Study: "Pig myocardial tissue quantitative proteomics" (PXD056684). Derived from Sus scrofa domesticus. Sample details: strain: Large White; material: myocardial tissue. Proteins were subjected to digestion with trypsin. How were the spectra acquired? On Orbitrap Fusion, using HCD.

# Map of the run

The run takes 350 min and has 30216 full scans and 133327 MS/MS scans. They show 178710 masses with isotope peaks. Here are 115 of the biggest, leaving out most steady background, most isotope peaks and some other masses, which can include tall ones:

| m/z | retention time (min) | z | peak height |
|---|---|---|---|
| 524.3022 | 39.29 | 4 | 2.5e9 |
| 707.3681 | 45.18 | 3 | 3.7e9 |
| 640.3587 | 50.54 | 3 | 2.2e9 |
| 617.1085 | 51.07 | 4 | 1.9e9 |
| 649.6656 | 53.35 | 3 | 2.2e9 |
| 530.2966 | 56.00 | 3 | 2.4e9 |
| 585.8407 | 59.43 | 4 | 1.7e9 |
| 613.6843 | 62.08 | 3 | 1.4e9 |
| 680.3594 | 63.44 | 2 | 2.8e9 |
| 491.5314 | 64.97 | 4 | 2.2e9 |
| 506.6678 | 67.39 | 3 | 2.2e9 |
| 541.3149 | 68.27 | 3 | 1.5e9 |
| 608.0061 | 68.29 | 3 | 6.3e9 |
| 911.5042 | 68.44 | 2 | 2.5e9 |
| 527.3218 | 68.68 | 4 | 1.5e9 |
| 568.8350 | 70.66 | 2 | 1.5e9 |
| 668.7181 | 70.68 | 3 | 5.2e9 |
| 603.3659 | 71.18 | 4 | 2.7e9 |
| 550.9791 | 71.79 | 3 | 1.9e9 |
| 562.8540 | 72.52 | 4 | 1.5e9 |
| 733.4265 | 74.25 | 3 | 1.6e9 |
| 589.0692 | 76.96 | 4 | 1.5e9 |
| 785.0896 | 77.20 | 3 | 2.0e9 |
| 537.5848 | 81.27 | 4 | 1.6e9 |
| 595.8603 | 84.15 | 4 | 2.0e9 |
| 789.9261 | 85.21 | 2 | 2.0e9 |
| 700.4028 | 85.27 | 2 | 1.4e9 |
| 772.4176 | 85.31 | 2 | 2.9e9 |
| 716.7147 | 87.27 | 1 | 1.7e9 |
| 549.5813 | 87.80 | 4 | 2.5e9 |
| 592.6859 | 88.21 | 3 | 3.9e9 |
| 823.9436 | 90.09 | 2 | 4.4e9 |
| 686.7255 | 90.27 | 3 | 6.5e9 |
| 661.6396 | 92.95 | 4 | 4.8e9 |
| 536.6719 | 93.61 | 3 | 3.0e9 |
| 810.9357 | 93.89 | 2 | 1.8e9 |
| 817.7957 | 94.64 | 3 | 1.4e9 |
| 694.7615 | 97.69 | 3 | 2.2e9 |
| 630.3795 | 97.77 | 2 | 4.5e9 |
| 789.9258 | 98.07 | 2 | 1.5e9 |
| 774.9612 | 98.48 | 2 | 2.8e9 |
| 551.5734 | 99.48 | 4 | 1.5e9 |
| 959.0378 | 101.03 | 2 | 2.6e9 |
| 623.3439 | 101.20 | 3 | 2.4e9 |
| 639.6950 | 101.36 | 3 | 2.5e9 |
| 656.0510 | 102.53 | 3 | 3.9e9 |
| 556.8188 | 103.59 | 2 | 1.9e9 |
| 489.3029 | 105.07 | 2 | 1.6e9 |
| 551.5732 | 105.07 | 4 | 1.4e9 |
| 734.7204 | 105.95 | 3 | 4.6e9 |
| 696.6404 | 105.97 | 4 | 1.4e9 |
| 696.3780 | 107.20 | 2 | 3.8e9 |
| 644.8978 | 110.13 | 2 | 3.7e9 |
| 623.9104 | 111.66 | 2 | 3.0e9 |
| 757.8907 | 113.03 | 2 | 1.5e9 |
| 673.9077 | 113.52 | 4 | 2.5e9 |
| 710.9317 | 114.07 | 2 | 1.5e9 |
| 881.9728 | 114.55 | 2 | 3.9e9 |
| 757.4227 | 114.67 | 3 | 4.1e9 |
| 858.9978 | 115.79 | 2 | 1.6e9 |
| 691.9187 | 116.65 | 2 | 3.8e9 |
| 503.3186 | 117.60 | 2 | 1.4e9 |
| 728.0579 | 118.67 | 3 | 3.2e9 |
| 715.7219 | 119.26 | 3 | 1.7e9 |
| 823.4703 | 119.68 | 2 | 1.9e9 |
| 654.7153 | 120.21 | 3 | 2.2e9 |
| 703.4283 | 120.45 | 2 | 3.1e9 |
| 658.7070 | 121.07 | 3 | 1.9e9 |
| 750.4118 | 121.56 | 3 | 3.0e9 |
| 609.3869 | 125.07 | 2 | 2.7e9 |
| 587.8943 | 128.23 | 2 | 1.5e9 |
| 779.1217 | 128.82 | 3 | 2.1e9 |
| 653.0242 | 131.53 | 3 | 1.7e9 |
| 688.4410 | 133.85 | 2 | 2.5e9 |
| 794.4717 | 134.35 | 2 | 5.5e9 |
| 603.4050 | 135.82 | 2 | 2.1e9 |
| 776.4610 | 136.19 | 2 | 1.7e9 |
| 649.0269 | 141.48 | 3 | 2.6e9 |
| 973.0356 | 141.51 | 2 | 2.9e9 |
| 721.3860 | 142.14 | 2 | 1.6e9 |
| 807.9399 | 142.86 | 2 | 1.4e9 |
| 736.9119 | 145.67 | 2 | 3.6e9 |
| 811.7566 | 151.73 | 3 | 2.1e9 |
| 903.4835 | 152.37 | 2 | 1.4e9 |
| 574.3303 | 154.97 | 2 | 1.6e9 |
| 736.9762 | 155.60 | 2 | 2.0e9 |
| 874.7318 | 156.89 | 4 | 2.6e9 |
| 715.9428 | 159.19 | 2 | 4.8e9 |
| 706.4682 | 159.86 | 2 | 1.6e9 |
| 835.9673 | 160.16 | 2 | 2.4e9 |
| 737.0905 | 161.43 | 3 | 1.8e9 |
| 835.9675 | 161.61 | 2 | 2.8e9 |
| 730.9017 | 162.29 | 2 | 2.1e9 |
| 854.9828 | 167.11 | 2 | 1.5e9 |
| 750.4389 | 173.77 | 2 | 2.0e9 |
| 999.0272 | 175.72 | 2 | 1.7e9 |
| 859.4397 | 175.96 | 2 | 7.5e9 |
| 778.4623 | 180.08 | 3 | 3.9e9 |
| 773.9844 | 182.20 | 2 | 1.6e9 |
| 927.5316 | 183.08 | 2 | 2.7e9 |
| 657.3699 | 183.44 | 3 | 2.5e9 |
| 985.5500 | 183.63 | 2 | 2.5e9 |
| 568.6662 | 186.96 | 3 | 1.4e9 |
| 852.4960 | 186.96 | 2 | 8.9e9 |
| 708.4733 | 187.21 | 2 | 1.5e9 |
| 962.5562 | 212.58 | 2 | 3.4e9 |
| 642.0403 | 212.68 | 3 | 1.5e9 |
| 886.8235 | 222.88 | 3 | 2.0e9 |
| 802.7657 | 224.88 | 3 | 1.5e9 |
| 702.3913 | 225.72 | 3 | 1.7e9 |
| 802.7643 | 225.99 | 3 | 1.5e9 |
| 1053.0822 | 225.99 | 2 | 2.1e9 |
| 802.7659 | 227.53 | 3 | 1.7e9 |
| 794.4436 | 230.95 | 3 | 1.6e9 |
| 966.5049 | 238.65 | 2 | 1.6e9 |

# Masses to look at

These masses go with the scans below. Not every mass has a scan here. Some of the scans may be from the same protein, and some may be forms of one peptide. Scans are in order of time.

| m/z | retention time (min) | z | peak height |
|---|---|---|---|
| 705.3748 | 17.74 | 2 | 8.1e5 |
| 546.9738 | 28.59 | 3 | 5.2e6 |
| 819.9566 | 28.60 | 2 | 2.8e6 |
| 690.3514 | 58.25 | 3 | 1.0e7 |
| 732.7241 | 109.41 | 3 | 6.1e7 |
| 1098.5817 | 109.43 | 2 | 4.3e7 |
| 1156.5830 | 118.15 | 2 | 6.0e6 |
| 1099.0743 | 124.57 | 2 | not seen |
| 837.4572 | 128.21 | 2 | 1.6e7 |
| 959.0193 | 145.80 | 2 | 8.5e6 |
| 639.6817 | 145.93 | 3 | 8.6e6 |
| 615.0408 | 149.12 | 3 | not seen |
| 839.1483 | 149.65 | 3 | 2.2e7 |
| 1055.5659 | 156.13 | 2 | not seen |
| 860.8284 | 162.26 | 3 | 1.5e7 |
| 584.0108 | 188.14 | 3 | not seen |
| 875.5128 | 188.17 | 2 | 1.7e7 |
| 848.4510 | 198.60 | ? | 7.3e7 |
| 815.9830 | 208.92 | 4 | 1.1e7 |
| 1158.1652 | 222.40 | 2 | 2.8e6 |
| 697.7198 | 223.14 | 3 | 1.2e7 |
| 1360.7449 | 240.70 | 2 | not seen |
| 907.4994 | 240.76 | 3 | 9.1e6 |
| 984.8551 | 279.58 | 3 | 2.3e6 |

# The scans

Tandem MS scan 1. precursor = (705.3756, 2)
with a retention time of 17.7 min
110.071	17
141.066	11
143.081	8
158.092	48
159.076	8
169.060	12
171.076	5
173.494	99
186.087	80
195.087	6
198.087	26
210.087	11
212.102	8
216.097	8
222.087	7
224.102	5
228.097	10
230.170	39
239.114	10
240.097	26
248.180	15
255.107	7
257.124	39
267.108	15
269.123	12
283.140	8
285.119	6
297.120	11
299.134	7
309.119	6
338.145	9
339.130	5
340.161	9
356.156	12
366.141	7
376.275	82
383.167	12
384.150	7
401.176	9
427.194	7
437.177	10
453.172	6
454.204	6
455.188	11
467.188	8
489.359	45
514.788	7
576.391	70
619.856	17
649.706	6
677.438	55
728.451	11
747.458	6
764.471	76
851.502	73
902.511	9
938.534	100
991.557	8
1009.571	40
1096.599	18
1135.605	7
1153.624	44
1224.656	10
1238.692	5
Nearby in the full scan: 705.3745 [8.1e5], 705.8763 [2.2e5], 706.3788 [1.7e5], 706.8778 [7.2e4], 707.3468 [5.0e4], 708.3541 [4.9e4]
Peptide: NAAGSASSSTSLK[TMT6plex]
ID confidence: 99%
Explained peaks: 141.066 = int. SA-H2O | 143.081 = int. AA | 158.092 = a2 | 159.076 = int. SA | 169.060 = b2-NH3 | 186.087 = b2 | 198.087 = int. AGS-H2O | 216.097 = int. AGS | 230.170 = whole tag | 239.114 = b3-H2O | 240.097 = b3-NH3 | 257.124 = b3 | 297.120 = b4-NH3 | 376.275 = y1 | 383.167 = b5-H2O | 384.150 = b5-NH3 | 401.176 = b5 | 454.204 = b6-H2O | 455.188 = b6-NH3 | 489.359 = y2 | 576.391 = y3 | 677.438 = y4 | 764.471 = y5 | 851.502 = y6 | 938.534 = y7 | 991.557 = y8-H2O | 1009.571 = y8 | 1096.599 = y9 | 1135.605 = y10-H2O | 1153.624 = y10 | 1224.656 = y11

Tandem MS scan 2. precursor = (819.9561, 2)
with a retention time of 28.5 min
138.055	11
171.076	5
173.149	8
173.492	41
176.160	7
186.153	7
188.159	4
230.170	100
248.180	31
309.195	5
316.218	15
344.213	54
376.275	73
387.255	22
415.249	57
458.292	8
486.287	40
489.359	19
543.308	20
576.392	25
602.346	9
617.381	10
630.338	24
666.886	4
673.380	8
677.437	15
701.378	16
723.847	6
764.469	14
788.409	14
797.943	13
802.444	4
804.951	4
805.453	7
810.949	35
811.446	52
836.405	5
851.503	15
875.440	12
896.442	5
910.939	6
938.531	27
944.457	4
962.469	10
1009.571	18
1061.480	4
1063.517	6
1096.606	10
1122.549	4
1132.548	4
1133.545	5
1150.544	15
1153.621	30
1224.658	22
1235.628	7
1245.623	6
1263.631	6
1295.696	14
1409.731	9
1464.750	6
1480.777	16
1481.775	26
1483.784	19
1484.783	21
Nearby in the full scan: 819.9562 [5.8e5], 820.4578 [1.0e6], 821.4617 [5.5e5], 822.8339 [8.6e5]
Against scan 1, this peptide measures about 229.16 Da heavier. The peaks in common include scan 1's y4, y5, y6, y7, y8, y9, y10 and y11. Moved by the same mass: that scan's b2 to 415.249, b3 to 486.287, b5 to 630.338.
Peptide: [TMT6plex]-NAAGSASSSTSLK[TMT6plex]
ID confidence: 99%
Explained peaks: 230.170 = whole tag | 316.218 = a1 | 344.213 = b1 | 376.275 = y1 | 387.255 = a2 | 415.249 = b2 | 458.292 = a3 | 486.287 = b3 | 489.359 = y2 | 543.308 = b4 | 576.392 = y3 | 602.346 = a5 | 630.338 = b5 | 673.380 = a6 | 677.437 = y4 | 701.378 = b6 | 764.469 = y5 | 788.409 = b7 | 810.949 = p-H2O^2 | 811.446 = p-NH3^2 | 851.503 = y6 | 875.440 = b8 | 938.531 = y7 | 944.457 = b9-H2O | 962.469 = b9 | 1009.571 = y8 | 1063.517 = b10 | 1096.606 = y9 | 1122.549 = a11 | 1132.548 = b11-H2O | 1133.545 = b11-H2O+i | 1150.544 = b11 | 1153.621 = y10 | 1224.658 = y11 | 1245.623 = b12-H2O | 1263.631 = b12 | 1295.696 = y12

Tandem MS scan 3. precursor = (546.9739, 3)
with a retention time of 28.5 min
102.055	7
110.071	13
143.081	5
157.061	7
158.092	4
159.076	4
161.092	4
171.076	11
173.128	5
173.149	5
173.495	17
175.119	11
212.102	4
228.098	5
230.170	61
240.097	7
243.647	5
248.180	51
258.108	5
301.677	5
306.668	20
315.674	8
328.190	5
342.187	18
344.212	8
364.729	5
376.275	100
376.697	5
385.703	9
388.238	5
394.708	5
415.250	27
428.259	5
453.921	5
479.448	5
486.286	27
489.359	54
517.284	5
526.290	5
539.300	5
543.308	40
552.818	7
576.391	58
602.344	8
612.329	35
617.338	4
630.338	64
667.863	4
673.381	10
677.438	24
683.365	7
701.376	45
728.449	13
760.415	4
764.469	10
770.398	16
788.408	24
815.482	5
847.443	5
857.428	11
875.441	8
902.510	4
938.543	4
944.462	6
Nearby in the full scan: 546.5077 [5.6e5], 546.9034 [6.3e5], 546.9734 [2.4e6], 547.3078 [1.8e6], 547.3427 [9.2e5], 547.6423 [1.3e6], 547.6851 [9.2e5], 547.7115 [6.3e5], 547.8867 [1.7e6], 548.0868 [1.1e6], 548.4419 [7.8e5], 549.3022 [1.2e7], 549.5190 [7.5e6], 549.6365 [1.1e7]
The same neutral mass as scan 2, in a different charge state and at about the same time. The peaks in common include that scan's b6, b7, b8, y1, y2, y3, y4 and y5.
Peptide: [TMT6plex]-NAAGSASSSTSLK[TMT6plex]
ID confidence: 99%
Explained peaks: 143.081 = int. AA | 159.076 = int. SA | 230.170 = whole tag | 344.212 = b1 | 376.275 = y1 | 415.250 = b2 | 486.286 = b3 | 489.359 = y2 | 543.308 = b4 | 576.391 = y3 | 602.344 = a5 | 612.329 = b5-H2O | 630.338 = b5 | 673.381 = a6 | 677.438 = y4 | 683.365 = b6-H2O | 701.376 = b6 | 760.415 = a7 | 764.469 = y5 | 770.398 = b7-H2O | 788.408 = b7 | 847.443 = a8 | 857.428 = b8-H2O | 875.441 = b8 | 944.462 = b9-H2O

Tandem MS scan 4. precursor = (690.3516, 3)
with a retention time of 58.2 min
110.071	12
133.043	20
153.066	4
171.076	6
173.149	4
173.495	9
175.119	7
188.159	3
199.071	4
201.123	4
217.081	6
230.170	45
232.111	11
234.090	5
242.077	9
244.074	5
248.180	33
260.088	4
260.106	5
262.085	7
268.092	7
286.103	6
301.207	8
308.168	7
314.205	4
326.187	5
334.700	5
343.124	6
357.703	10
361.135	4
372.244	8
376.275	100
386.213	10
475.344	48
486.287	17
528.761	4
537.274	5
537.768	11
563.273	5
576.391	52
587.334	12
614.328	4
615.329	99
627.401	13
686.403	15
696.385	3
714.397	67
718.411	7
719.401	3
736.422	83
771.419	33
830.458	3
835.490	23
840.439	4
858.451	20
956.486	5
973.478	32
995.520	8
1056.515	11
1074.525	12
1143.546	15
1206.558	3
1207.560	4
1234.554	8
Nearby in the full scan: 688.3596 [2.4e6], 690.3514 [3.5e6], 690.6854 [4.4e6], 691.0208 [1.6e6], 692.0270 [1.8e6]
Peptide: [TMT6plex]-AANEVGSDTC[Carbamidomethyl]VC[Carbamidomethyl]TVK[TMT6plex]
ID confidence: 99%
Explained peaks: 133.043 = C(cam) immonium | 199.071 = int. DT-H2O | 201.123 = int. TV | 217.081 = int. DT | 230.170 = whole tag | 232.111 = int. C[Carbamidomethyl]V-CO | 234.090 = int. TC[Carbamidomethyl]-CO | 242.077 = int. GSD-H2O | 244.074 = int. TC[Carbamidomethyl]-H2O | 260.088 = int. GSD | 260.106 = int. C[Carbamidomethyl]V | 262.085 = int. TC[Carbamidomethyl] | 301.207 = b1 | 361.135 = int. GSDT | 372.244 = b2 | 376.275 = y1 | 475.344 = y2 | 486.287 = b3 | 576.391 = y3 | 587.334 = a4 | 615.329 = b4 | 686.403 = a5 | 696.385 = b5-H2O | 714.397 = b5 | 718.411 = y4-H2O | 719.401 = y4-NH3 | 736.422 = y4 | 771.419 = b6 | 830.458 = a7 | 835.490 = y5 | 840.439 = b7-H2O | 858.451 = b7 | 973.478 = b8 | 995.520 = y6 | 1056.515 = b9-H2O | 1074.525 = b9 | 1206.558 = a10 | 1207.560 = a10+i | 1234.554 = b10

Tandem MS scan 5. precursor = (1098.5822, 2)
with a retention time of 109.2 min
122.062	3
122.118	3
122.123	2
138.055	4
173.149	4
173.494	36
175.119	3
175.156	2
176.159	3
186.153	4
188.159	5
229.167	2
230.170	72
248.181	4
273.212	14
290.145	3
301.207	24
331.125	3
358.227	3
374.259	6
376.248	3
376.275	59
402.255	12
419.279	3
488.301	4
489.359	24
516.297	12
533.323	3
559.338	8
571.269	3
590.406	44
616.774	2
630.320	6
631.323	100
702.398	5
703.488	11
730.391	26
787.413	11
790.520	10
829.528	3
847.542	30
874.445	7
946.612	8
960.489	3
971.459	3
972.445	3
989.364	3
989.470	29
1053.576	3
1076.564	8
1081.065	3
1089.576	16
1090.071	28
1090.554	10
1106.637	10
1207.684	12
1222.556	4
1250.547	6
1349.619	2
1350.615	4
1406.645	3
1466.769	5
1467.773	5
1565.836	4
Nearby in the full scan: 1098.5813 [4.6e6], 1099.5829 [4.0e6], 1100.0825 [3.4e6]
Peptide: [TMT6plex]-ATNDVGSDTC[Carbamidomethyl]VGSITLK[TMT6plex]
ID confidence: 99%
Explained peaks: 230.170 = whole tag | 273.212 = a1 | 301.207 = b1 | 331.125 = int. TND | 374.259 = a2 | 376.275 = y1 | 402.255 = b2 | 488.301 = a3 | 489.359 = y2 | 516.297 = b3 | 590.406 = y3 | 631.323 = b4 | 702.398 = a5 | 703.488 = y4 | 730.391 = b5 | 787.413 = b6 | 790.520 = y5 | 829.528 = y6-H2O | 847.542 = y6 | 874.445 = b7 | 946.612 = y7 | 971.459 = b8-H2O | 972.445 = b8-NH3 | 989.470 = b8 | 1089.576 = p-H2O^2 | 1090.071 = p-NH3^2 | 1106.637 = y8 | 1207.684 = y9 | 1222.556 = a10 | 1250.547 = b10 | 1349.619 = b11 | 1350.615 = b11+i | 1406.645 = b12 | 1466.769 = y12 | 1467.773 = y12+i | 1565.836 = y13

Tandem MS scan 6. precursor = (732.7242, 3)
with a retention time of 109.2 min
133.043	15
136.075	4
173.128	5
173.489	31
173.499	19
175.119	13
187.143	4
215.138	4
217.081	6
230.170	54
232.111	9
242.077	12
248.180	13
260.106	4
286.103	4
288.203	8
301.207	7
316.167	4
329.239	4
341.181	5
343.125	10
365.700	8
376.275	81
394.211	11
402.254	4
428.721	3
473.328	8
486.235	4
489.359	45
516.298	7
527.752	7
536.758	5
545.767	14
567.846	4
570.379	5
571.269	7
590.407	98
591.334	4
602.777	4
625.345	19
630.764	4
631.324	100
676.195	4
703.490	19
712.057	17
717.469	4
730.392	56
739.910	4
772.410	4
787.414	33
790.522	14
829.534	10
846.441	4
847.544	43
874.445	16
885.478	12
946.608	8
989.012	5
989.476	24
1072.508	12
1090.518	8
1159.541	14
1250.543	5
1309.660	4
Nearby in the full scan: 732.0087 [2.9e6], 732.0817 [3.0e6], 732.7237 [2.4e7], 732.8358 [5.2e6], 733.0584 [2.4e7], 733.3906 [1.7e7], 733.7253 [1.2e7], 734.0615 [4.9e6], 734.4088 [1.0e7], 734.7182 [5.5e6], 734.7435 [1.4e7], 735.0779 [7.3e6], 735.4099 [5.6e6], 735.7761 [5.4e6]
Same neutral mass as scan 5, in a different charge state and at about the same time. The peaks in common include scan 5's b10, y1, y2, y3, y4, y5, y6 and y7.
Peptide: [TMT6plex]-ATNDVGSDTC[Carbamidomethyl]VGSITLK[TMT6plex]
ID confidence: 99%
Explained peaks: 133.043 = C(cam) immonium | 187.143 = int. IT-CO | 215.138 = int. IT | 217.081 = int. DT | 230.170 = whole tag | 232.111 = int. C[Carbamidomethyl]V-CO | 260.106 = int. C[Carbamidomethyl]V | 301.207 = b1 | 376.275 = y1 | 402.254 = b2 | 489.359 = y2 | 516.298 = b3 | 590.407 = y3 | 631.324 = b4 | 703.490 = y4 | 730.392 = b5 | 787.414 = b6 | 790.522 = y5 | 829.534 = y6-H2O | 847.544 = y6 | 874.445 = b7 | 946.608 = y7 | 989.476 = b8 | 1072.508 = b9-H2O | 1090.518 = b9 | 1250.543 = b10

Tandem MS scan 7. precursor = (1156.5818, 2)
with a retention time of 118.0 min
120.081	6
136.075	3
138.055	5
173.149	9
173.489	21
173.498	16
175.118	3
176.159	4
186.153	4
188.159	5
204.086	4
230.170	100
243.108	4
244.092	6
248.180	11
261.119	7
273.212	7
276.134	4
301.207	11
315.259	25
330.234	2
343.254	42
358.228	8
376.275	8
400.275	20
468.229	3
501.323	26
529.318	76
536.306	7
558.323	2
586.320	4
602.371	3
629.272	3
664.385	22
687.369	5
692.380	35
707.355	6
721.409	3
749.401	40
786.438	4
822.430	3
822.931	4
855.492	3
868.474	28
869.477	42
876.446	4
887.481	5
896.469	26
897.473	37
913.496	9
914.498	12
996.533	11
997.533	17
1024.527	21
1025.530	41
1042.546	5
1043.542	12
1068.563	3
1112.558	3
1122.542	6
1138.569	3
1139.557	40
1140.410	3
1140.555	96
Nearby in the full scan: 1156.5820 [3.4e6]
Peptide: [TMT6plex]-AGPMTVTVGETC[Carbamidomethyl]TLEC[Carbamidomethyl]K[TMT6plex]
ID confidence: 90%
Explained peaks: 230.170 = whole tag | 273.212 = a1 | 301.207 = b1 | 330.234 = a2 | 358.228 = b2 | 376.275 = y1 | 536.306 = y2 | 558.323 = a4 | 586.320 = b4 | 687.369 = b5 | 786.438 = b6 | 869.477 = b7-H2O | 887.481 = b7 | 1122.542 = y7-H2O | 1140.555 = y7

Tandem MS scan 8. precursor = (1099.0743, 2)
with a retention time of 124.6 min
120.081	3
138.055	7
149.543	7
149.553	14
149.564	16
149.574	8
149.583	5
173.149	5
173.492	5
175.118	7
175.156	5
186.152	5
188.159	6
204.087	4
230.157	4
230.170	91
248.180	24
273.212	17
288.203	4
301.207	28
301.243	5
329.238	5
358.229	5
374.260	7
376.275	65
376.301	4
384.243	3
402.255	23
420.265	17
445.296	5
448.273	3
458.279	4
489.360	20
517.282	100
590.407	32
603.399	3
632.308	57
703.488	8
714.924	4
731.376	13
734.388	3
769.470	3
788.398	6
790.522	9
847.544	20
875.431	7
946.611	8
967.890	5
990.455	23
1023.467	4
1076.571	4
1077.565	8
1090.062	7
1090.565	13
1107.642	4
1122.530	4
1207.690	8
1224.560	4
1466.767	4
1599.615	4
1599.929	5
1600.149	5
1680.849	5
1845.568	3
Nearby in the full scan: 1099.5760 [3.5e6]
Relative to scan 6, the neutral mass is about 0.98 Da heavier. The peaks in common include that scan's b2, y1, y2, y3, y4, y5, y6 and y7. Moved by the same mass: scan 6's b3 to 517.282, b4 to 632.308, b5 to 731.376, b6 to 788.398, b7 to 875.431.
Peptide: [TMT6plex]-ATN[Deamidated]DVGSDTC[Carbamidomethyl]VGSITLK[TMT6plex]
ID confidence: 99%
Explained peaks: 230.170 = whole tag | 273.212 = a1 | 301.207 = b1 | 374.260 = a2 | 376.275 = y1 | 384.243 = b2-H2O | 402.255 = b2 | 489.360 = y2 | 517.282 = b3 | 590.407 = y3 | 632.308 = b4 | 703.488 = y4 | 731.376 = b5 | 788.398 = b6 | 790.522 = y5 | 847.544 = y6 | 875.431 = b7 | 946.611 = y7 | 990.455 = b8 | 1090.062 = p-H2O^2 | 1090.565 = p-NH3^2 | 1207.690 = y9 | 1466.767 = y12

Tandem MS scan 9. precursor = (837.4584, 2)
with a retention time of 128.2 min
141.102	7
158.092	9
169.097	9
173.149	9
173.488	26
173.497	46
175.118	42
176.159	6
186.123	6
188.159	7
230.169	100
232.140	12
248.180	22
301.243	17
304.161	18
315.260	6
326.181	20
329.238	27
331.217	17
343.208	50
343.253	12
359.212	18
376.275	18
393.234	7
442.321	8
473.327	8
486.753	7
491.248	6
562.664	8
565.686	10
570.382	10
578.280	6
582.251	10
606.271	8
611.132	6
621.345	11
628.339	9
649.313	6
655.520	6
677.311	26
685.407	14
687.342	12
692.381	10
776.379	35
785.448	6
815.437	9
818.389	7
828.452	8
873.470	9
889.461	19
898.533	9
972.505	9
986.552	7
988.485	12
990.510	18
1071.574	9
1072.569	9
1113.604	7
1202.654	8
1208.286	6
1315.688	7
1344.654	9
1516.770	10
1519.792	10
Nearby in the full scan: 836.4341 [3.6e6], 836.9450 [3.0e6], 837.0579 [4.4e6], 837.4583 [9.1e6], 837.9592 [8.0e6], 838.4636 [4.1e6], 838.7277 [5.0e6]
Peptide: [TMT6plex]-EC[Carbamidomethyl]SAVLTVLEPAR
ID confidence: 99%
Explained peaks: 158.092 = y1-NH3 | 175.118 = y1 | 230.169 = whole tag | 326.181 = y3-NH3 | 331.217 = a1 | 343.208 = y3 | 359.212 = b1 | 491.248 = a2 | 578.280 = a3 | 606.271 = b3 | 649.313 = a4 | 677.311 = b4 | 776.379 = b5 | 785.448 = y7 | 828.452 = p-H2O^2 | 889.461 = b6 | 898.533 = y8 | 972.505 = b7-H2O | 990.510 = b7 | 1071.574 = b8-H2O | 1072.569 = b8-H2O+i | 1202.654 = b9 | 1315.688 = y12

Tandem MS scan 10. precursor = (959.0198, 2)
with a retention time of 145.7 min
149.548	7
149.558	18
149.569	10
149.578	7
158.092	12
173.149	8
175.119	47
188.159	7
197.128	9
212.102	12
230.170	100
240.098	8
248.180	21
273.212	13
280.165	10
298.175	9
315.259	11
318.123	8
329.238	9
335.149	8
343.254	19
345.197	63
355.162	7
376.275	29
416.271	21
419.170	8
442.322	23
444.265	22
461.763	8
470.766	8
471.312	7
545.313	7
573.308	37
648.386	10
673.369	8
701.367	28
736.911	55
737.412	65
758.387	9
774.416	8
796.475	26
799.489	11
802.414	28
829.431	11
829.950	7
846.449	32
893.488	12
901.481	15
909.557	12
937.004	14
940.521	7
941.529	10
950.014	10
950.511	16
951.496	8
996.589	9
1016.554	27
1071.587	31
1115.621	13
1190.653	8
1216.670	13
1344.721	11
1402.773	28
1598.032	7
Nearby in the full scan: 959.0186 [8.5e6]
Peptide: [TMT6plex]-DVEQTVGLPVTLTC[Carbamidomethyl]R
ID confidence: 99%
Explained peaks: 158.092 = y1-NH3 | 175.119 = y1 | 197.128 = int. PV | 230.170 = whole tag | 280.165 = int. PVT-H2O | 298.175 = int. PVT | 318.123 = y2-NH3 | 335.149 = y2 | 345.197 = b1 | 416.271 = a2 | 419.170 = y3-NH3 | 444.265 = b2 | 545.313 = a3 | 573.308 = b3 | 673.369 = a4 | 701.367 = b4 | 774.416 = a5 | 802.414 = b5 | 846.449 = y7 | 901.481 = b6 | 941.529 = y8-H2O | 950.014 = p-H2O^2 | 950.511 = p-NH3^2 | 1016.554 = y9 | 1071.587 = b8 | 1115.621 = y10 | 1216.670 = y11 | 1344.721 = y12

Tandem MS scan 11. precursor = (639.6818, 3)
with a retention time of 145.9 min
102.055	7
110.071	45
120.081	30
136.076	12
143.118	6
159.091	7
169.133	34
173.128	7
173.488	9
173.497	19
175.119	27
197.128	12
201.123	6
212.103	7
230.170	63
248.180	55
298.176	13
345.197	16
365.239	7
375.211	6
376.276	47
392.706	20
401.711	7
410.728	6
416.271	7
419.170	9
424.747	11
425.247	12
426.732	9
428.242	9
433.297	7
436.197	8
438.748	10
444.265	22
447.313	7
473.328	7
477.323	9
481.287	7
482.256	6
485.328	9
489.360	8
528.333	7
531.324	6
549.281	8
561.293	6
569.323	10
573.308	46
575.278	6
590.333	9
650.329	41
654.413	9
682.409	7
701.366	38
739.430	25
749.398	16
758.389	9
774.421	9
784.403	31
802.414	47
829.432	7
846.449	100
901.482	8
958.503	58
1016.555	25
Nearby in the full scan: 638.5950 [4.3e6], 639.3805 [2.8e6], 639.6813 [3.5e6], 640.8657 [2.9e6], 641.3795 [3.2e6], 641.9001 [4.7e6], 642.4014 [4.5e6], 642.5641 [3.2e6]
Same neutral mass as scan 10, in a different charge state and at about the same time. Recurring here: scan 10's b2, b3, b4, b5, b6, y1, y7 and y9.
Peptide: [TMT6plex]-DVEQTVGLPVTLTC[Carbamidomethyl]R
ID confidence: 99%
Explained peaks: 102.055 = E immonium | 169.133 = int. PV-CO | 173.128 = int. TV-CO | 175.119 = y1 | 197.128 = int. PV | 201.123 = int. TV | 230.170 = whole tag | 298.176 = int. PVT | 345.197 = b1 | 416.271 = a2 | 419.170 = y3-NH3 | 436.197 = y3 | 444.265 = b2 | 549.281 = y4 | 573.308 = b3 | 650.329 = y5 | 701.366 = b4 | 749.398 = y6 | 774.421 = a5 | 784.403 = b5-H2O | 802.414 = b5 | 846.449 = y7 | 901.482 = b6 | 958.503 = b7 | 1016.555 = y9

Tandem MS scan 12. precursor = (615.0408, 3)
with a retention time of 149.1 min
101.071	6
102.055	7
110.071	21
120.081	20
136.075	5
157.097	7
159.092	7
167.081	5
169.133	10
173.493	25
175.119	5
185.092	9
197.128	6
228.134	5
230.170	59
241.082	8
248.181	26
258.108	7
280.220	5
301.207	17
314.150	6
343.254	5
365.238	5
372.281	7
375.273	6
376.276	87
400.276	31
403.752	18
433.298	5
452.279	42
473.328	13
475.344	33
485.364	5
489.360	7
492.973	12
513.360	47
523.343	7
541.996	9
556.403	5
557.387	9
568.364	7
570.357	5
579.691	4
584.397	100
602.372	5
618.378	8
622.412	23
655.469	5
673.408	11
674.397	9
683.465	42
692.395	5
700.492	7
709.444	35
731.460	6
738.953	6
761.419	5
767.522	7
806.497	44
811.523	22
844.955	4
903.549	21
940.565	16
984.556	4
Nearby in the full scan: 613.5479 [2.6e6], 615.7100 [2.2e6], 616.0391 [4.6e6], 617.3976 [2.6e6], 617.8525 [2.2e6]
Peptide: [TMT6plex]-AVLAVQEPPSFVK[TMT6plex]
ID confidence: 99%
Explained peaks: 101.071 = Q immonium | 102.055 = E immonium | 120.081 = F immonium | 157.097 = int. PS-CO | 167.081 = int. PS-H2O | 185.092 = int. PS | 228.134 = int. VQ | 230.170 = whole tag | 258.108 = int. QE | 301.207 = b1 | 372.281 = a2 | 376.276 = y1 | 400.276 = b2 | 403.752 = y5^2 | 452.279 = y6^2 | 475.344 = y2 | 485.364 = a3 | 513.360 = b3 | 556.403 = a4 | 584.397 = b4 | 622.412 = y3 | 655.469 = a5 | 683.465 = b5 | 709.444 = y4 | 806.497 = y5 | 811.523 = b6 | 903.549 = y6 | 940.565 = b7

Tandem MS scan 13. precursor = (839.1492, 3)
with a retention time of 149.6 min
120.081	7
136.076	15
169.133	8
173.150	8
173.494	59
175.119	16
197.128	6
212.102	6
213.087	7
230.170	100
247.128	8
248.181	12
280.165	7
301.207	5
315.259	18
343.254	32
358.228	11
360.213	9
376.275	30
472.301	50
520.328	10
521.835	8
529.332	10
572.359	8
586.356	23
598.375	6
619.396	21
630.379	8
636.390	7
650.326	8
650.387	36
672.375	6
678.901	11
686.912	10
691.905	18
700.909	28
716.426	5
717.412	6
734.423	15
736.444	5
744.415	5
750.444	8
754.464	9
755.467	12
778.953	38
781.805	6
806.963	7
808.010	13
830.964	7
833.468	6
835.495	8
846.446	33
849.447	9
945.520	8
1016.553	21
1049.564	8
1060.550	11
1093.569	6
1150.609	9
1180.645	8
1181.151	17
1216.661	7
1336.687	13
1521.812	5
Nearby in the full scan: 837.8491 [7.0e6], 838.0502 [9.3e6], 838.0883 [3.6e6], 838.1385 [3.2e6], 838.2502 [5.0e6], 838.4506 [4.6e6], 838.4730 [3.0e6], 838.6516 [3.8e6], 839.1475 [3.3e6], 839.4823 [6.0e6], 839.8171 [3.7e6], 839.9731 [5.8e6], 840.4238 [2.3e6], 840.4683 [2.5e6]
Relative to scan 10, this peptide measures about 598.40 Da heavier. Recurring here: scan 10's y1, y7, y9 and y11.
Peptide: [TMT6plex]-QLK[TMT6plex]DVEQTVGLPVTLTC[Carbamidomethyl]R
ID confidence: 99%
Explained peaks: 175.119 = y1 | 230.170 = whole tag | 358.228 = b1 | 472.301 = b4^2 | 521.835 = b5^2 | 572.359 = int. K[TMT6plex]DV | 586.356 = b6^2 | 650.326 = y5 | 650.387 = b7^2 | 691.905 = b8-H2O^2 | 700.909 = b8^2 | 750.444 = b9^2 | 778.953 = b10^2 | 833.468 = p-NH3^3 | 835.495 = b11^2 | 846.446 = y7 | 1016.553 = y9 | 1216.661 = y11
Likely also present: [TMT6plex]-IWTSIDDVGSK[TMT6plex] (2+), giving 376.275 = y1 | 520.328 = y3 | 529.332 = b2 | 619.396 = y4 | 630.379 = b3 | 717.412 = b4 | 734.423 = y5 | 849.447 = y6 | 945.520 = b6 | 1049.564 = y8 | 1060.550 = b7 | 1150.609 = y9 | 1336.687 = y10

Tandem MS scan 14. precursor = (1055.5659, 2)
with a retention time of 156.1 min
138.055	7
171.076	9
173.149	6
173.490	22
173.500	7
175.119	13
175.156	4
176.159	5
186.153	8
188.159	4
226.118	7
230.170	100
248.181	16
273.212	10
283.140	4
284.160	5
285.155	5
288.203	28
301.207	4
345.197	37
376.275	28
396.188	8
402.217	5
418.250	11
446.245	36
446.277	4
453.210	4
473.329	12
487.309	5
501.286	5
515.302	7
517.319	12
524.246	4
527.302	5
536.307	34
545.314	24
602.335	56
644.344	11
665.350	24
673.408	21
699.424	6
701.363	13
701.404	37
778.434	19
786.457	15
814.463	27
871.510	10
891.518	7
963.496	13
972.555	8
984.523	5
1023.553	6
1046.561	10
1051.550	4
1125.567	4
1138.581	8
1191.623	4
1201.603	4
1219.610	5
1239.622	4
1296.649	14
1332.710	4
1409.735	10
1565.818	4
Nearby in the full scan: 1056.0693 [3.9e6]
Peptide: [TMT6plex]-DTVGVLGTSC[Carbamidomethyl]ILEC[Carbamidomethyl]K[TMT6plex]
ID confidence: 99%
Explained peaks: 230.170 = whole tag | 345.197 = b1 | 376.275 = y1 | 418.250 = a2 | 446.245 = b2 | 517.319 = a3 | 527.302 = b3-H2O | 536.307 = y2 | 545.314 = b3 | 602.335 = b4 | 665.350 = y3 | 673.408 = a5 | 701.404 = b5 | 778.434 = y4 | 871.510 = b7 | 891.518 = y5 | 972.555 = b8 | 1046.561 = p-H2O^2 | 1051.550 = y6 | 1138.581 = y7 | 1191.623 = a10 | 1201.603 = b10-H2O | 1219.610 = b10 | 1239.622 = y8 | 1296.649 = y9 | 1332.710 = b11 | 1409.735 = y10 | 1565.818 = y12

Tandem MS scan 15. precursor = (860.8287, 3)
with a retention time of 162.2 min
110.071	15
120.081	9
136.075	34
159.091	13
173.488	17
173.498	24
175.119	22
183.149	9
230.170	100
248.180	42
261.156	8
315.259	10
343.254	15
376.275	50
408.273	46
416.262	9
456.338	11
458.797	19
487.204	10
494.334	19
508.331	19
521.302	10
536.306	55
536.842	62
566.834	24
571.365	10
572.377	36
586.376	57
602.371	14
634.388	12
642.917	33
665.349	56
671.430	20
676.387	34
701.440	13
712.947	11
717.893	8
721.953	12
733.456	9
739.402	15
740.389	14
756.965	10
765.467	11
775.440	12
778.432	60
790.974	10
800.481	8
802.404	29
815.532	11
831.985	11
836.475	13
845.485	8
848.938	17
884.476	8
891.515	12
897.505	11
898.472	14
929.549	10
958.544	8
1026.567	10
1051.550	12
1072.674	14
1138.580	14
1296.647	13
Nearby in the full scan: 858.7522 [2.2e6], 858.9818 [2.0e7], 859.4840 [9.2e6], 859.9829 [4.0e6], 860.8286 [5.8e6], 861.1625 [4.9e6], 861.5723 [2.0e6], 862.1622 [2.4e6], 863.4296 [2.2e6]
Compared with scan 14, the neutral mass is about 470.35 Da heavier. Recurring here: that scan's y1, y2, y3, y4, y5, y6, y7 and y9. Shifted by that mass: scan 14's b1 to 815.532 (b3 here), b4 to 1072.674 (b6 here).
Peptide: [TMT6plex]-LK[TMT6plex]DTVGVLGTSC[Carbamidomethyl]ILEC[Carbamidomethyl]K[TMT6plex]
ID confidence: 99%
Explained peaks: 230.170 = whole tag | 315.259 = a1 | 343.254 = b1 | 376.275 = y1 | 408.273 = b3^2 | 458.797 = b4^2 | 508.331 = b5^2 | 536.306 = y2 | 536.842 = b6^2 | 586.376 = b7^2 | 642.917 = b8^2 | 665.349 = y3 | 671.430 = b9^2 | 712.947 = b10-H2O^2 | 721.953 = b10^2 | 765.467 = b11^2 | 778.432 = y4 | 815.532 = b3 | 836.475 = b12-H2O^2 | 845.485 = b12^2 | 891.515 = y5 | 1051.550 = y6 | 1072.674 = b6 | 1138.580 = y7 | 1296.647 = y9

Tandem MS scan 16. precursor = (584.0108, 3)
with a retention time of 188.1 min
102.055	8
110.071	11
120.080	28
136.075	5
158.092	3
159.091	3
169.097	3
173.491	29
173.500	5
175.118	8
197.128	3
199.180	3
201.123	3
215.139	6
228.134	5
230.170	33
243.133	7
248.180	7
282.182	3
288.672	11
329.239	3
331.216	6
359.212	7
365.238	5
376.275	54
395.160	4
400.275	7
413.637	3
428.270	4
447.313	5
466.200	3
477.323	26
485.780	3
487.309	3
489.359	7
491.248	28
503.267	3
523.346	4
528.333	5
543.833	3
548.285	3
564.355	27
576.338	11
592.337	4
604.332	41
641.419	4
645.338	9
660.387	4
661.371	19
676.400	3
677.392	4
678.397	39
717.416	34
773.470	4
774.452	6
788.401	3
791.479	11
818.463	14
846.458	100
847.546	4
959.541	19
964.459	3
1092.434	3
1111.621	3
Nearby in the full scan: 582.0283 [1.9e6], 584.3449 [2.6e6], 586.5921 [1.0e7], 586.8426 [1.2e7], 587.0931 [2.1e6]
Peptide: [TMT6plex]-TC[Carbamidomethyl]ILEILNSTK[TMT6plex]
ID confidence: 99%
Explained peaks: 102.055 = E immonium | 215.139 = int. LE-CO | 228.134 = int. LN | 230.170 = whole tag | 243.133 = int. LE | 331.216 = b1 | 376.275 = y1 | 477.323 = y2 | 491.248 = b2 | 564.355 = y3 | 576.338 = a3 | 604.332 = b3 | 660.387 = y4-H2O | 661.371 = y4-NH3 | 678.397 = y4 | 717.416 = b4 | 773.470 = y5-H2O | 774.452 = y5-NH3 | 791.479 = y5 | 818.463 = a5 | 846.458 = b5 | 959.541 = b6

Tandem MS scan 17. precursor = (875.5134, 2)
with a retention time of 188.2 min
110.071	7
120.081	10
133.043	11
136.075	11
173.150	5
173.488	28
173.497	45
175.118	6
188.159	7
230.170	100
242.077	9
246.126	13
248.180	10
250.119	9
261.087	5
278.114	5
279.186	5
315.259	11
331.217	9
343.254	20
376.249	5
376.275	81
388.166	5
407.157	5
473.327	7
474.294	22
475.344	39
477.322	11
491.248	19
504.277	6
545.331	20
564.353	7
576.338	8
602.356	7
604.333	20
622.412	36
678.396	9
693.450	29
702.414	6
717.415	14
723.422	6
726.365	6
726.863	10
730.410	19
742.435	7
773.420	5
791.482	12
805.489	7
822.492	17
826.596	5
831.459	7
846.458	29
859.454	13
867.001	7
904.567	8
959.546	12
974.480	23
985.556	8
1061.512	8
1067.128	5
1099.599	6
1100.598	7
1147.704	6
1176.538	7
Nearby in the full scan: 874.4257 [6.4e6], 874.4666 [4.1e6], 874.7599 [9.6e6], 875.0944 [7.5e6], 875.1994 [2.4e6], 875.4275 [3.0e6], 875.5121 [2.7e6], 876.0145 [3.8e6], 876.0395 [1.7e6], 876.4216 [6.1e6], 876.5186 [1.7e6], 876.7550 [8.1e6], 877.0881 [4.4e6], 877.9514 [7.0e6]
The same neutral mass as scan 16, at another charge and at about the same time. The peaks in common include that scan's b4, b5, b6, y1, y2, y3, y4 and y5.
Peptide: [TMT6plex]-TC[Carbamidomethyl]ILEILNSTK[TMT6plex]
ID confidence: 99%
Explained peaks: 133.043 = C(cam) immonium | 230.170 = whole tag | 331.217 = b1 | 376.275 = y1 | 477.322 = y2 | 491.248 = b2 | 564.353 = y3 | 576.338 = a3 | 604.333 = b3 | 678.396 = y4 | 717.415 = b4 | 791.482 = y5 | 846.458 = b5 | 867.001 = p-NH3^2 | 904.567 = y6 | 959.546 = b6

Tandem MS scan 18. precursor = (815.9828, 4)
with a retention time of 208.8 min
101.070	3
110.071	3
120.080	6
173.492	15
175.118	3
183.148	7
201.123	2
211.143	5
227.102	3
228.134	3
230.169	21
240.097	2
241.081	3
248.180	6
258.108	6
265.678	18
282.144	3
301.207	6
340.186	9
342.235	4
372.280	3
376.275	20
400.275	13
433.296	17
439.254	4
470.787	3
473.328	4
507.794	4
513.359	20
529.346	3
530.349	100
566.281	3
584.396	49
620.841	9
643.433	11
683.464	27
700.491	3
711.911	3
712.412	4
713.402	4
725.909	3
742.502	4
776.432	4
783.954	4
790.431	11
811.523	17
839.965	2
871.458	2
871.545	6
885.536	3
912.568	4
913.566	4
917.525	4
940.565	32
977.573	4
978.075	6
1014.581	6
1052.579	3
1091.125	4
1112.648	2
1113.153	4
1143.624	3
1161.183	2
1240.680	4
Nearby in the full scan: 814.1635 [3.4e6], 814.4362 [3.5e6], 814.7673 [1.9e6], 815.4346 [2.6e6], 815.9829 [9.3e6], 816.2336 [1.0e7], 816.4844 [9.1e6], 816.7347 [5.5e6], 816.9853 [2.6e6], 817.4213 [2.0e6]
Against scan 12, this peptide measures about 1417.80 Da heavier. Shared peaks include scan 12's b1, b2, b3, b4, b5, b6, b7 and y1. Shifted by that mass, divided by the ion's charge: scan 12's y5^2 to 1112.648 (y16^2 here), y6^2 to 1161.183 (y17^2 here).
Peptide: [TMT6plex]-AVLAVQEPPSFVK[TMT6plex]EPEPLEVLPGK[TMT6plex]
ID confidence: 99%
Explained peaks: 101.070 = Q immonium | 120.080 = F immonium | 183.148 = int. PL-CO | 211.143 = int. PL | 227.102 = int. EP | 228.134 = int. VQ | 230.169 = whole tag | 240.097 = int. QE-H2O | 258.108 = int. QE | 265.678 = y3^2 | 282.144 = int. PPS | 301.207 = b1 | 340.186 = int. EPL | 372.280 = a2 | 376.275 = y1 | 400.275 = b2 | 433.296 = y2 | 439.254 = int. PLEV | 513.359 = b3 | 530.349 = y3 | 566.281 = int. PEPLE | 584.396 = b4 | 643.433 = y4 | 683.464 = b5 | 713.402 = int. K[TMT6plex]EPE | 742.502 = y5 | 811.523 = b6 | 871.545 = y6 | 885.536 = int. PPSFVK[TMT6plex] | 912.568 = a7 | 913.566 = a7+i | 917.525 = int. PSFVK[TMT6plex]E | 940.565 = b7 | 977.573 = b14^2 | 978.075 = b14^2+i | 1112.648 = y16^2 | 1113.153 = y16^2+i | 1161.183 = y17^2

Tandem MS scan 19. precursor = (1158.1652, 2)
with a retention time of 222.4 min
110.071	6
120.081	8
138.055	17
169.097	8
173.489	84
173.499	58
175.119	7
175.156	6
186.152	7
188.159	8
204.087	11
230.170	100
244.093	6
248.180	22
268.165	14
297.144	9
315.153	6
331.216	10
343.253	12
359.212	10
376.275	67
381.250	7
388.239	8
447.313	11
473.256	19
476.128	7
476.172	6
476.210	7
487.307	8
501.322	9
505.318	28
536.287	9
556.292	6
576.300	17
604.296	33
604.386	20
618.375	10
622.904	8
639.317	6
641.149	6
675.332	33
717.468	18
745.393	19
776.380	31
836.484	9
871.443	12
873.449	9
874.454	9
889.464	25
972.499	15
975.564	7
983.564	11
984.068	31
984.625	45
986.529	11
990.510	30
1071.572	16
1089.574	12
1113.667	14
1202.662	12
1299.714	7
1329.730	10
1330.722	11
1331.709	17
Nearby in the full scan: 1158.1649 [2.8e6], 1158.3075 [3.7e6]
Peptide: [TMT6plex]-ENMATLTVLEPAVIVEK[TMT6plex]
ID confidence: 99%
Explained peaks: 169.097 = int. PA | 230.170 = whole tag | 268.165 = int. PAV | 331.216 = a1 | 359.212 = b1 | 376.275 = y1 | 381.250 = int. PAVI | 473.256 = b2 | 487.307 = y2-H2O | 505.318 = y2 | 576.300 = a3 | 604.296 = b3 | 604.386 = y3 | 675.332 = b4 | 717.468 = y4 | 776.380 = b5 | 889.464 = b6 | 972.499 = b7-H2O | 984.625 = y7 | 990.510 = b7 | 1071.572 = b8-H2O | 1089.574 = b8 | 1113.667 = y8 | 1202.662 = b9 | 1331.709 = b10

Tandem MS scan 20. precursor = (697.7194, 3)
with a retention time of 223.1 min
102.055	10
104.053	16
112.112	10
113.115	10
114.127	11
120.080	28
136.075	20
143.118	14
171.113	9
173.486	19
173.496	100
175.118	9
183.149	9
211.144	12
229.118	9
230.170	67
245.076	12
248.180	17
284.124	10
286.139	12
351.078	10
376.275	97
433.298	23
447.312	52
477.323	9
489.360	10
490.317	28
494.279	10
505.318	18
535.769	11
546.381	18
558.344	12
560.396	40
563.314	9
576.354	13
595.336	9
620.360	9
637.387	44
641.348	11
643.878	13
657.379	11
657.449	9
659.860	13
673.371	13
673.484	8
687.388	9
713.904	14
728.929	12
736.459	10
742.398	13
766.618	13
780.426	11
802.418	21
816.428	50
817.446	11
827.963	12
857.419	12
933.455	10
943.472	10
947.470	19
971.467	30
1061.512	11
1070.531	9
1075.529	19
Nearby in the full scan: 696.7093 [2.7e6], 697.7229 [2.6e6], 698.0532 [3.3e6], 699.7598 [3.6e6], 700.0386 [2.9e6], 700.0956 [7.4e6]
Peptide: [TMT6plex]-TYFTN[Deamidated]NVATLVFNK[TMT6plex]
ID confidence: 90%
Also possible: [TMT6plex]-TYFTNN[Deamidated]VATLVFNK[TMT6plex] - 5%
These differ only in where the modification sits.
Explained peaks for the first candidate: 120.080 = F immonium | 136.075 = Y immonium | 230.170 = whole tag | 376.275 = y1 | 490.317 = y2 | 494.279 = b2 | 620.360 = y3-NH3 | 637.387 = y3 | 641.348 = b3 | 736.459 = y4 | 742.398 = b4 | 857.419 = b5 | 943.472 = a6 | 971.467 = b6 | 1070.531 = b7

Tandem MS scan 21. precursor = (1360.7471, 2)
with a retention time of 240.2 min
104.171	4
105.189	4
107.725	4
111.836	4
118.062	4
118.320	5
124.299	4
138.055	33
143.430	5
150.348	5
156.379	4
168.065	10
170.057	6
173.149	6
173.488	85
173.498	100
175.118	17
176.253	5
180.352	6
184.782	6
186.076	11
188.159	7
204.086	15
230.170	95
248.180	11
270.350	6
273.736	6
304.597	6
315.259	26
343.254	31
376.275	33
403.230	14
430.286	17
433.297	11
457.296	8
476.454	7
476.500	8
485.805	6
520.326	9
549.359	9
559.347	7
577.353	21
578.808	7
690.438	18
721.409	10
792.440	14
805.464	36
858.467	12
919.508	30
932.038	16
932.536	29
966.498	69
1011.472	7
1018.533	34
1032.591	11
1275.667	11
Peptide: [TMT6plex]-ISFIDNIATLQLGSPEASNSGK[TMT6plex]
ID confidence: 99%
Explained peaks: 230.170 = whole tag | 315.259 = a1 | 343.254 = b1 | 376.275 = y1 | 430.286 = b2 | 433.297 = y2 | 520.326 = y3 | 549.359 = a3 | 559.347 = b3-H2O | 577.353 = b3 | 690.438 = b4 | 721.409 = y5 | 792.440 = y6 | 805.464 = b5 | 919.508 = b6 | 1018.533 = y8 | 1032.591 = b7 | 1275.667 = y11

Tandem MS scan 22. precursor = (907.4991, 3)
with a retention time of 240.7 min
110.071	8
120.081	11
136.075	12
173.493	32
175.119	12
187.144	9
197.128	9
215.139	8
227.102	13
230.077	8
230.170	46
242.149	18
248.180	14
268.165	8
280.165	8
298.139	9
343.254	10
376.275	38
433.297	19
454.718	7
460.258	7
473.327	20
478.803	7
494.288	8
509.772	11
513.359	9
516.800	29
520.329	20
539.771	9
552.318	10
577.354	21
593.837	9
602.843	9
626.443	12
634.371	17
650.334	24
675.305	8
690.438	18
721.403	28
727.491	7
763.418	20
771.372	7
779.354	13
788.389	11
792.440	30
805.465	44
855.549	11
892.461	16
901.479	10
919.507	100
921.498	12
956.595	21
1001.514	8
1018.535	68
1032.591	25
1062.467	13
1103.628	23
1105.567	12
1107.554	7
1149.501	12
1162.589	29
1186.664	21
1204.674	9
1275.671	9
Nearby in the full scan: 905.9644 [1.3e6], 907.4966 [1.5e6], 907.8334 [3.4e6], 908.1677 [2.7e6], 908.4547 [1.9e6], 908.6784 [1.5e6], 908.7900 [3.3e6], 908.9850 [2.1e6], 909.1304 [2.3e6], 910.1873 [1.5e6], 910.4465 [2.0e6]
Same neutral mass as scan 21, in a different charge state. Shared peaks include that scan's b7, y1, y2, y3, y5, y6, y8 and y11.
Peptide: [TMT6plex]-ISFIDNIATLQLGSPEASNSGK[TMT6plex]
ID confidence: 99%
Explained peaks: 120.081 = F immonium | 187.144 = int. TL-CO | 197.128 = int. TL-H2O | 215.139 = int. TL | 227.102 = int. PE | 230.077 = int. DN | 230.170 = whole tag | 242.149 = int. LQ | 298.139 = int. PEA | 343.254 = b1 | 376.275 = y1 | 433.297 = y2 | 509.772 = y8^2 | 520.329 = y3 | 577.354 = b3 | 634.371 = y4 | 690.438 = b4 | 721.403 = y5 | 792.440 = y6 | 805.465 = b5 | 919.507 = b6 | 1001.514 = y8-NH3 | 1018.535 = y8 | 1032.591 = b7 | 1103.628 = b8 | 1105.567 = y9 | 1162.589 = y10 | 1186.664 = b9-H2O | 1204.674 = b9 | 1275.671 = y11
Likely also present: [TMT6plex]-DFSALESQLQDTQELLQEENR (3+), giving 175.119 = y1 | 650.334 = b4 | 675.305 = y5 | 763.418 = b5 | 788.389 = y6 | 892.461 = b6 | 1107.554 = b8

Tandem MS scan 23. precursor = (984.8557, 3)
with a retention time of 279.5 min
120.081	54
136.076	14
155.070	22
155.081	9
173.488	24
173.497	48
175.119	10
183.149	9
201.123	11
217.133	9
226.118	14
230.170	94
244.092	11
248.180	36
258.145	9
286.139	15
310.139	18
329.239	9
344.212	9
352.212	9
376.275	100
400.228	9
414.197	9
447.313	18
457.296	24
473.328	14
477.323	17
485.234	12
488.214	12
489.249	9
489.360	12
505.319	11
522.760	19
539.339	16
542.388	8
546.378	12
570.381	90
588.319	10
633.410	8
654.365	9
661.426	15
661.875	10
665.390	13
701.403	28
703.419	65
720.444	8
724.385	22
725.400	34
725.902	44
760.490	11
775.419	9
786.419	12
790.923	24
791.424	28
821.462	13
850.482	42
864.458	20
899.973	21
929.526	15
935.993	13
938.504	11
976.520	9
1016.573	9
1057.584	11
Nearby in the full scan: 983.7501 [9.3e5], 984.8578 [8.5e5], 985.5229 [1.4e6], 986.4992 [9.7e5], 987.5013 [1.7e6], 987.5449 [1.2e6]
Peptide: [TMT6plex]-NIIPFDQMTIEDLNEVFPETK[TMT6plex] with an M+1 precursor
ID confidence: 90%
Explained peaks: 120.081 = F immonium | 230.170 = whole tag | 344.212 = b1 | 352.212 = y4^2 | 376.275 = y1 | 457.296 = b2 | 477.323 = y2 | 488.214 = int. PFDQ | 542.388 = a3 | 570.381 = b3 | 703.419 = y4 | 850.482 = y5 | 929.526 = b6 | 1057.584 = b7

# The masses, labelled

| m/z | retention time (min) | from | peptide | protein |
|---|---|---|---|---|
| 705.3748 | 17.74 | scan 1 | NAAGSASSSTSLK[TMT6plex] | Titin (A0A480SN35) |
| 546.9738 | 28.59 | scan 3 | [TMT6plex]-NAAGSASSSTSLK[TMT6plex] | Titin (A0A480SN35) |
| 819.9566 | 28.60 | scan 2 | [TMT6plex]-NAAGSASSSTSLK[TMT6plex] | Titin (A0A480SN35) |
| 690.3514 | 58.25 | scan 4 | [TMT6plex]-AANEVGSDTC[Carbamidomethyl]VC[Carbamidomethyl]TVK[TMT6plex] | Titin (A0A480SN35) |
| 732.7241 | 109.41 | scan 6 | [TMT6plex]-ATNDVGSDTC[Carbamidomethyl]VGSITLK[TMT6plex] | Titin (A0A480SN35) |
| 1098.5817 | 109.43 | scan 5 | [TMT6plex]-ATNDVGSDTC[Carbamidomethyl]VGSITLK[TMT6plex] | Titin (A0A480SN35) |
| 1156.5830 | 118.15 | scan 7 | [TMT6plex]-AGPMTVTVGETC[Carbamidomethyl]TLEC[Carbamidomethyl]K[TMT6plex] | Titin (A0A480SN35) |
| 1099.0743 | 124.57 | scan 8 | [TMT6plex]-ATN[Deamidated]DVGSDTC[Carbamidomethyl]VGSITLK[TMT6plex] | Titin (A0A480SN35) |
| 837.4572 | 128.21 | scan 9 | [TMT6plex]-EC[Carbamidomethyl]SAVLTVLEPAR | Titin (A0A480SN35) |
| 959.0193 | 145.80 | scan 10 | [TMT6plex]-DVEQTVGLPVTLTC[Carbamidomethyl]R | Titin (A0A480SN35) |
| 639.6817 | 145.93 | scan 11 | [TMT6plex]-DVEQTVGLPVTLTC[Carbamidomethyl]R | Titin (A0A480SN35) |
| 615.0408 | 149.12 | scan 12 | [TMT6plex]-AVLAVQEPPSFVK[TMT6plex] | Titin (A0A480SN35) |
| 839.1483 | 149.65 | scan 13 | [TMT6plex]-QLK[TMT6plex]DVEQTVGLPVTLTC[Carbamidomethyl]R | Titin (A0A480SN35) |
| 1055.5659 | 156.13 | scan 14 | [TMT6plex]-DTVGVLGTSC[Carbamidomethyl]ILEC[Carbamidomethyl]K[TMT6plex] | Titin (A0A480SN35) |
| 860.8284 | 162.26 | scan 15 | [TMT6plex]-LK[TMT6plex]DTVGVLGTSC[Carbamidomethyl]ILEC[Carbamidomethyl]K[TMT6plex] | Titin (A0A480SN35) |
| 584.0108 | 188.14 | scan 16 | [TMT6plex]-TC[Carbamidomethyl]ILEILNSTK[TMT6plex] | Titin (A0A480SN35) |
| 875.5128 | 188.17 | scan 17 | [TMT6plex]-TC[Carbamidomethyl]ILEILNSTK[TMT6plex] | Titin (A0A480SN35) |
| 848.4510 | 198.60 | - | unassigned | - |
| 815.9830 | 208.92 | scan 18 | [TMT6plex]-AVLAVQEPPSFVK[TMT6plex]EPEPLEVLPGK[TMT6plex] | Titin (A0A480SN35) |
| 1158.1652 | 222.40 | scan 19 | [TMT6plex]-ENMATLTVLEPAVIVEK[TMT6plex] | Titin (A0A480SN35) |
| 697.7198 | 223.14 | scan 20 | [TMT6plex]-TYFTN[Deamidated]NVATLVFNK[TMT6plex] (site uncertain) | Titin (A0A480SN35) |
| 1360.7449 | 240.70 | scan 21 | [TMT6plex]-ISFIDNIATLQLGSPEASNSGK[TMT6plex] | Titin (A0A480SN35) |
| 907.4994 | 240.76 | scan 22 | [TMT6plex]-ISFIDNIATLQLGSPEASNSGK[TMT6plex] | Titin (A0A480SN35) |
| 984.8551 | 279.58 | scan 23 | [TMT6plex]-NIIPFDQMTIEDLNEVFPETK[TMT6plex] with an M+1 precursor | ATP5PD |

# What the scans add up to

- Scans 1, 2, 3, 4, 5, 6, 7, 8, 9, 10, 11, 12, 13, 14, 15, 16, 17, 18, 19, 20, 21 and 22: 15 peptides of Titin (A0A480SN35). These scans cover residues 1160-1193, 1273-1289, 1352-1375, 1507-1517, 1594-1607, 1647-1664, 1999-2013, 2067-2088, 2101-2113, 2849-2861 and 2940-2956 of its 28113 residues.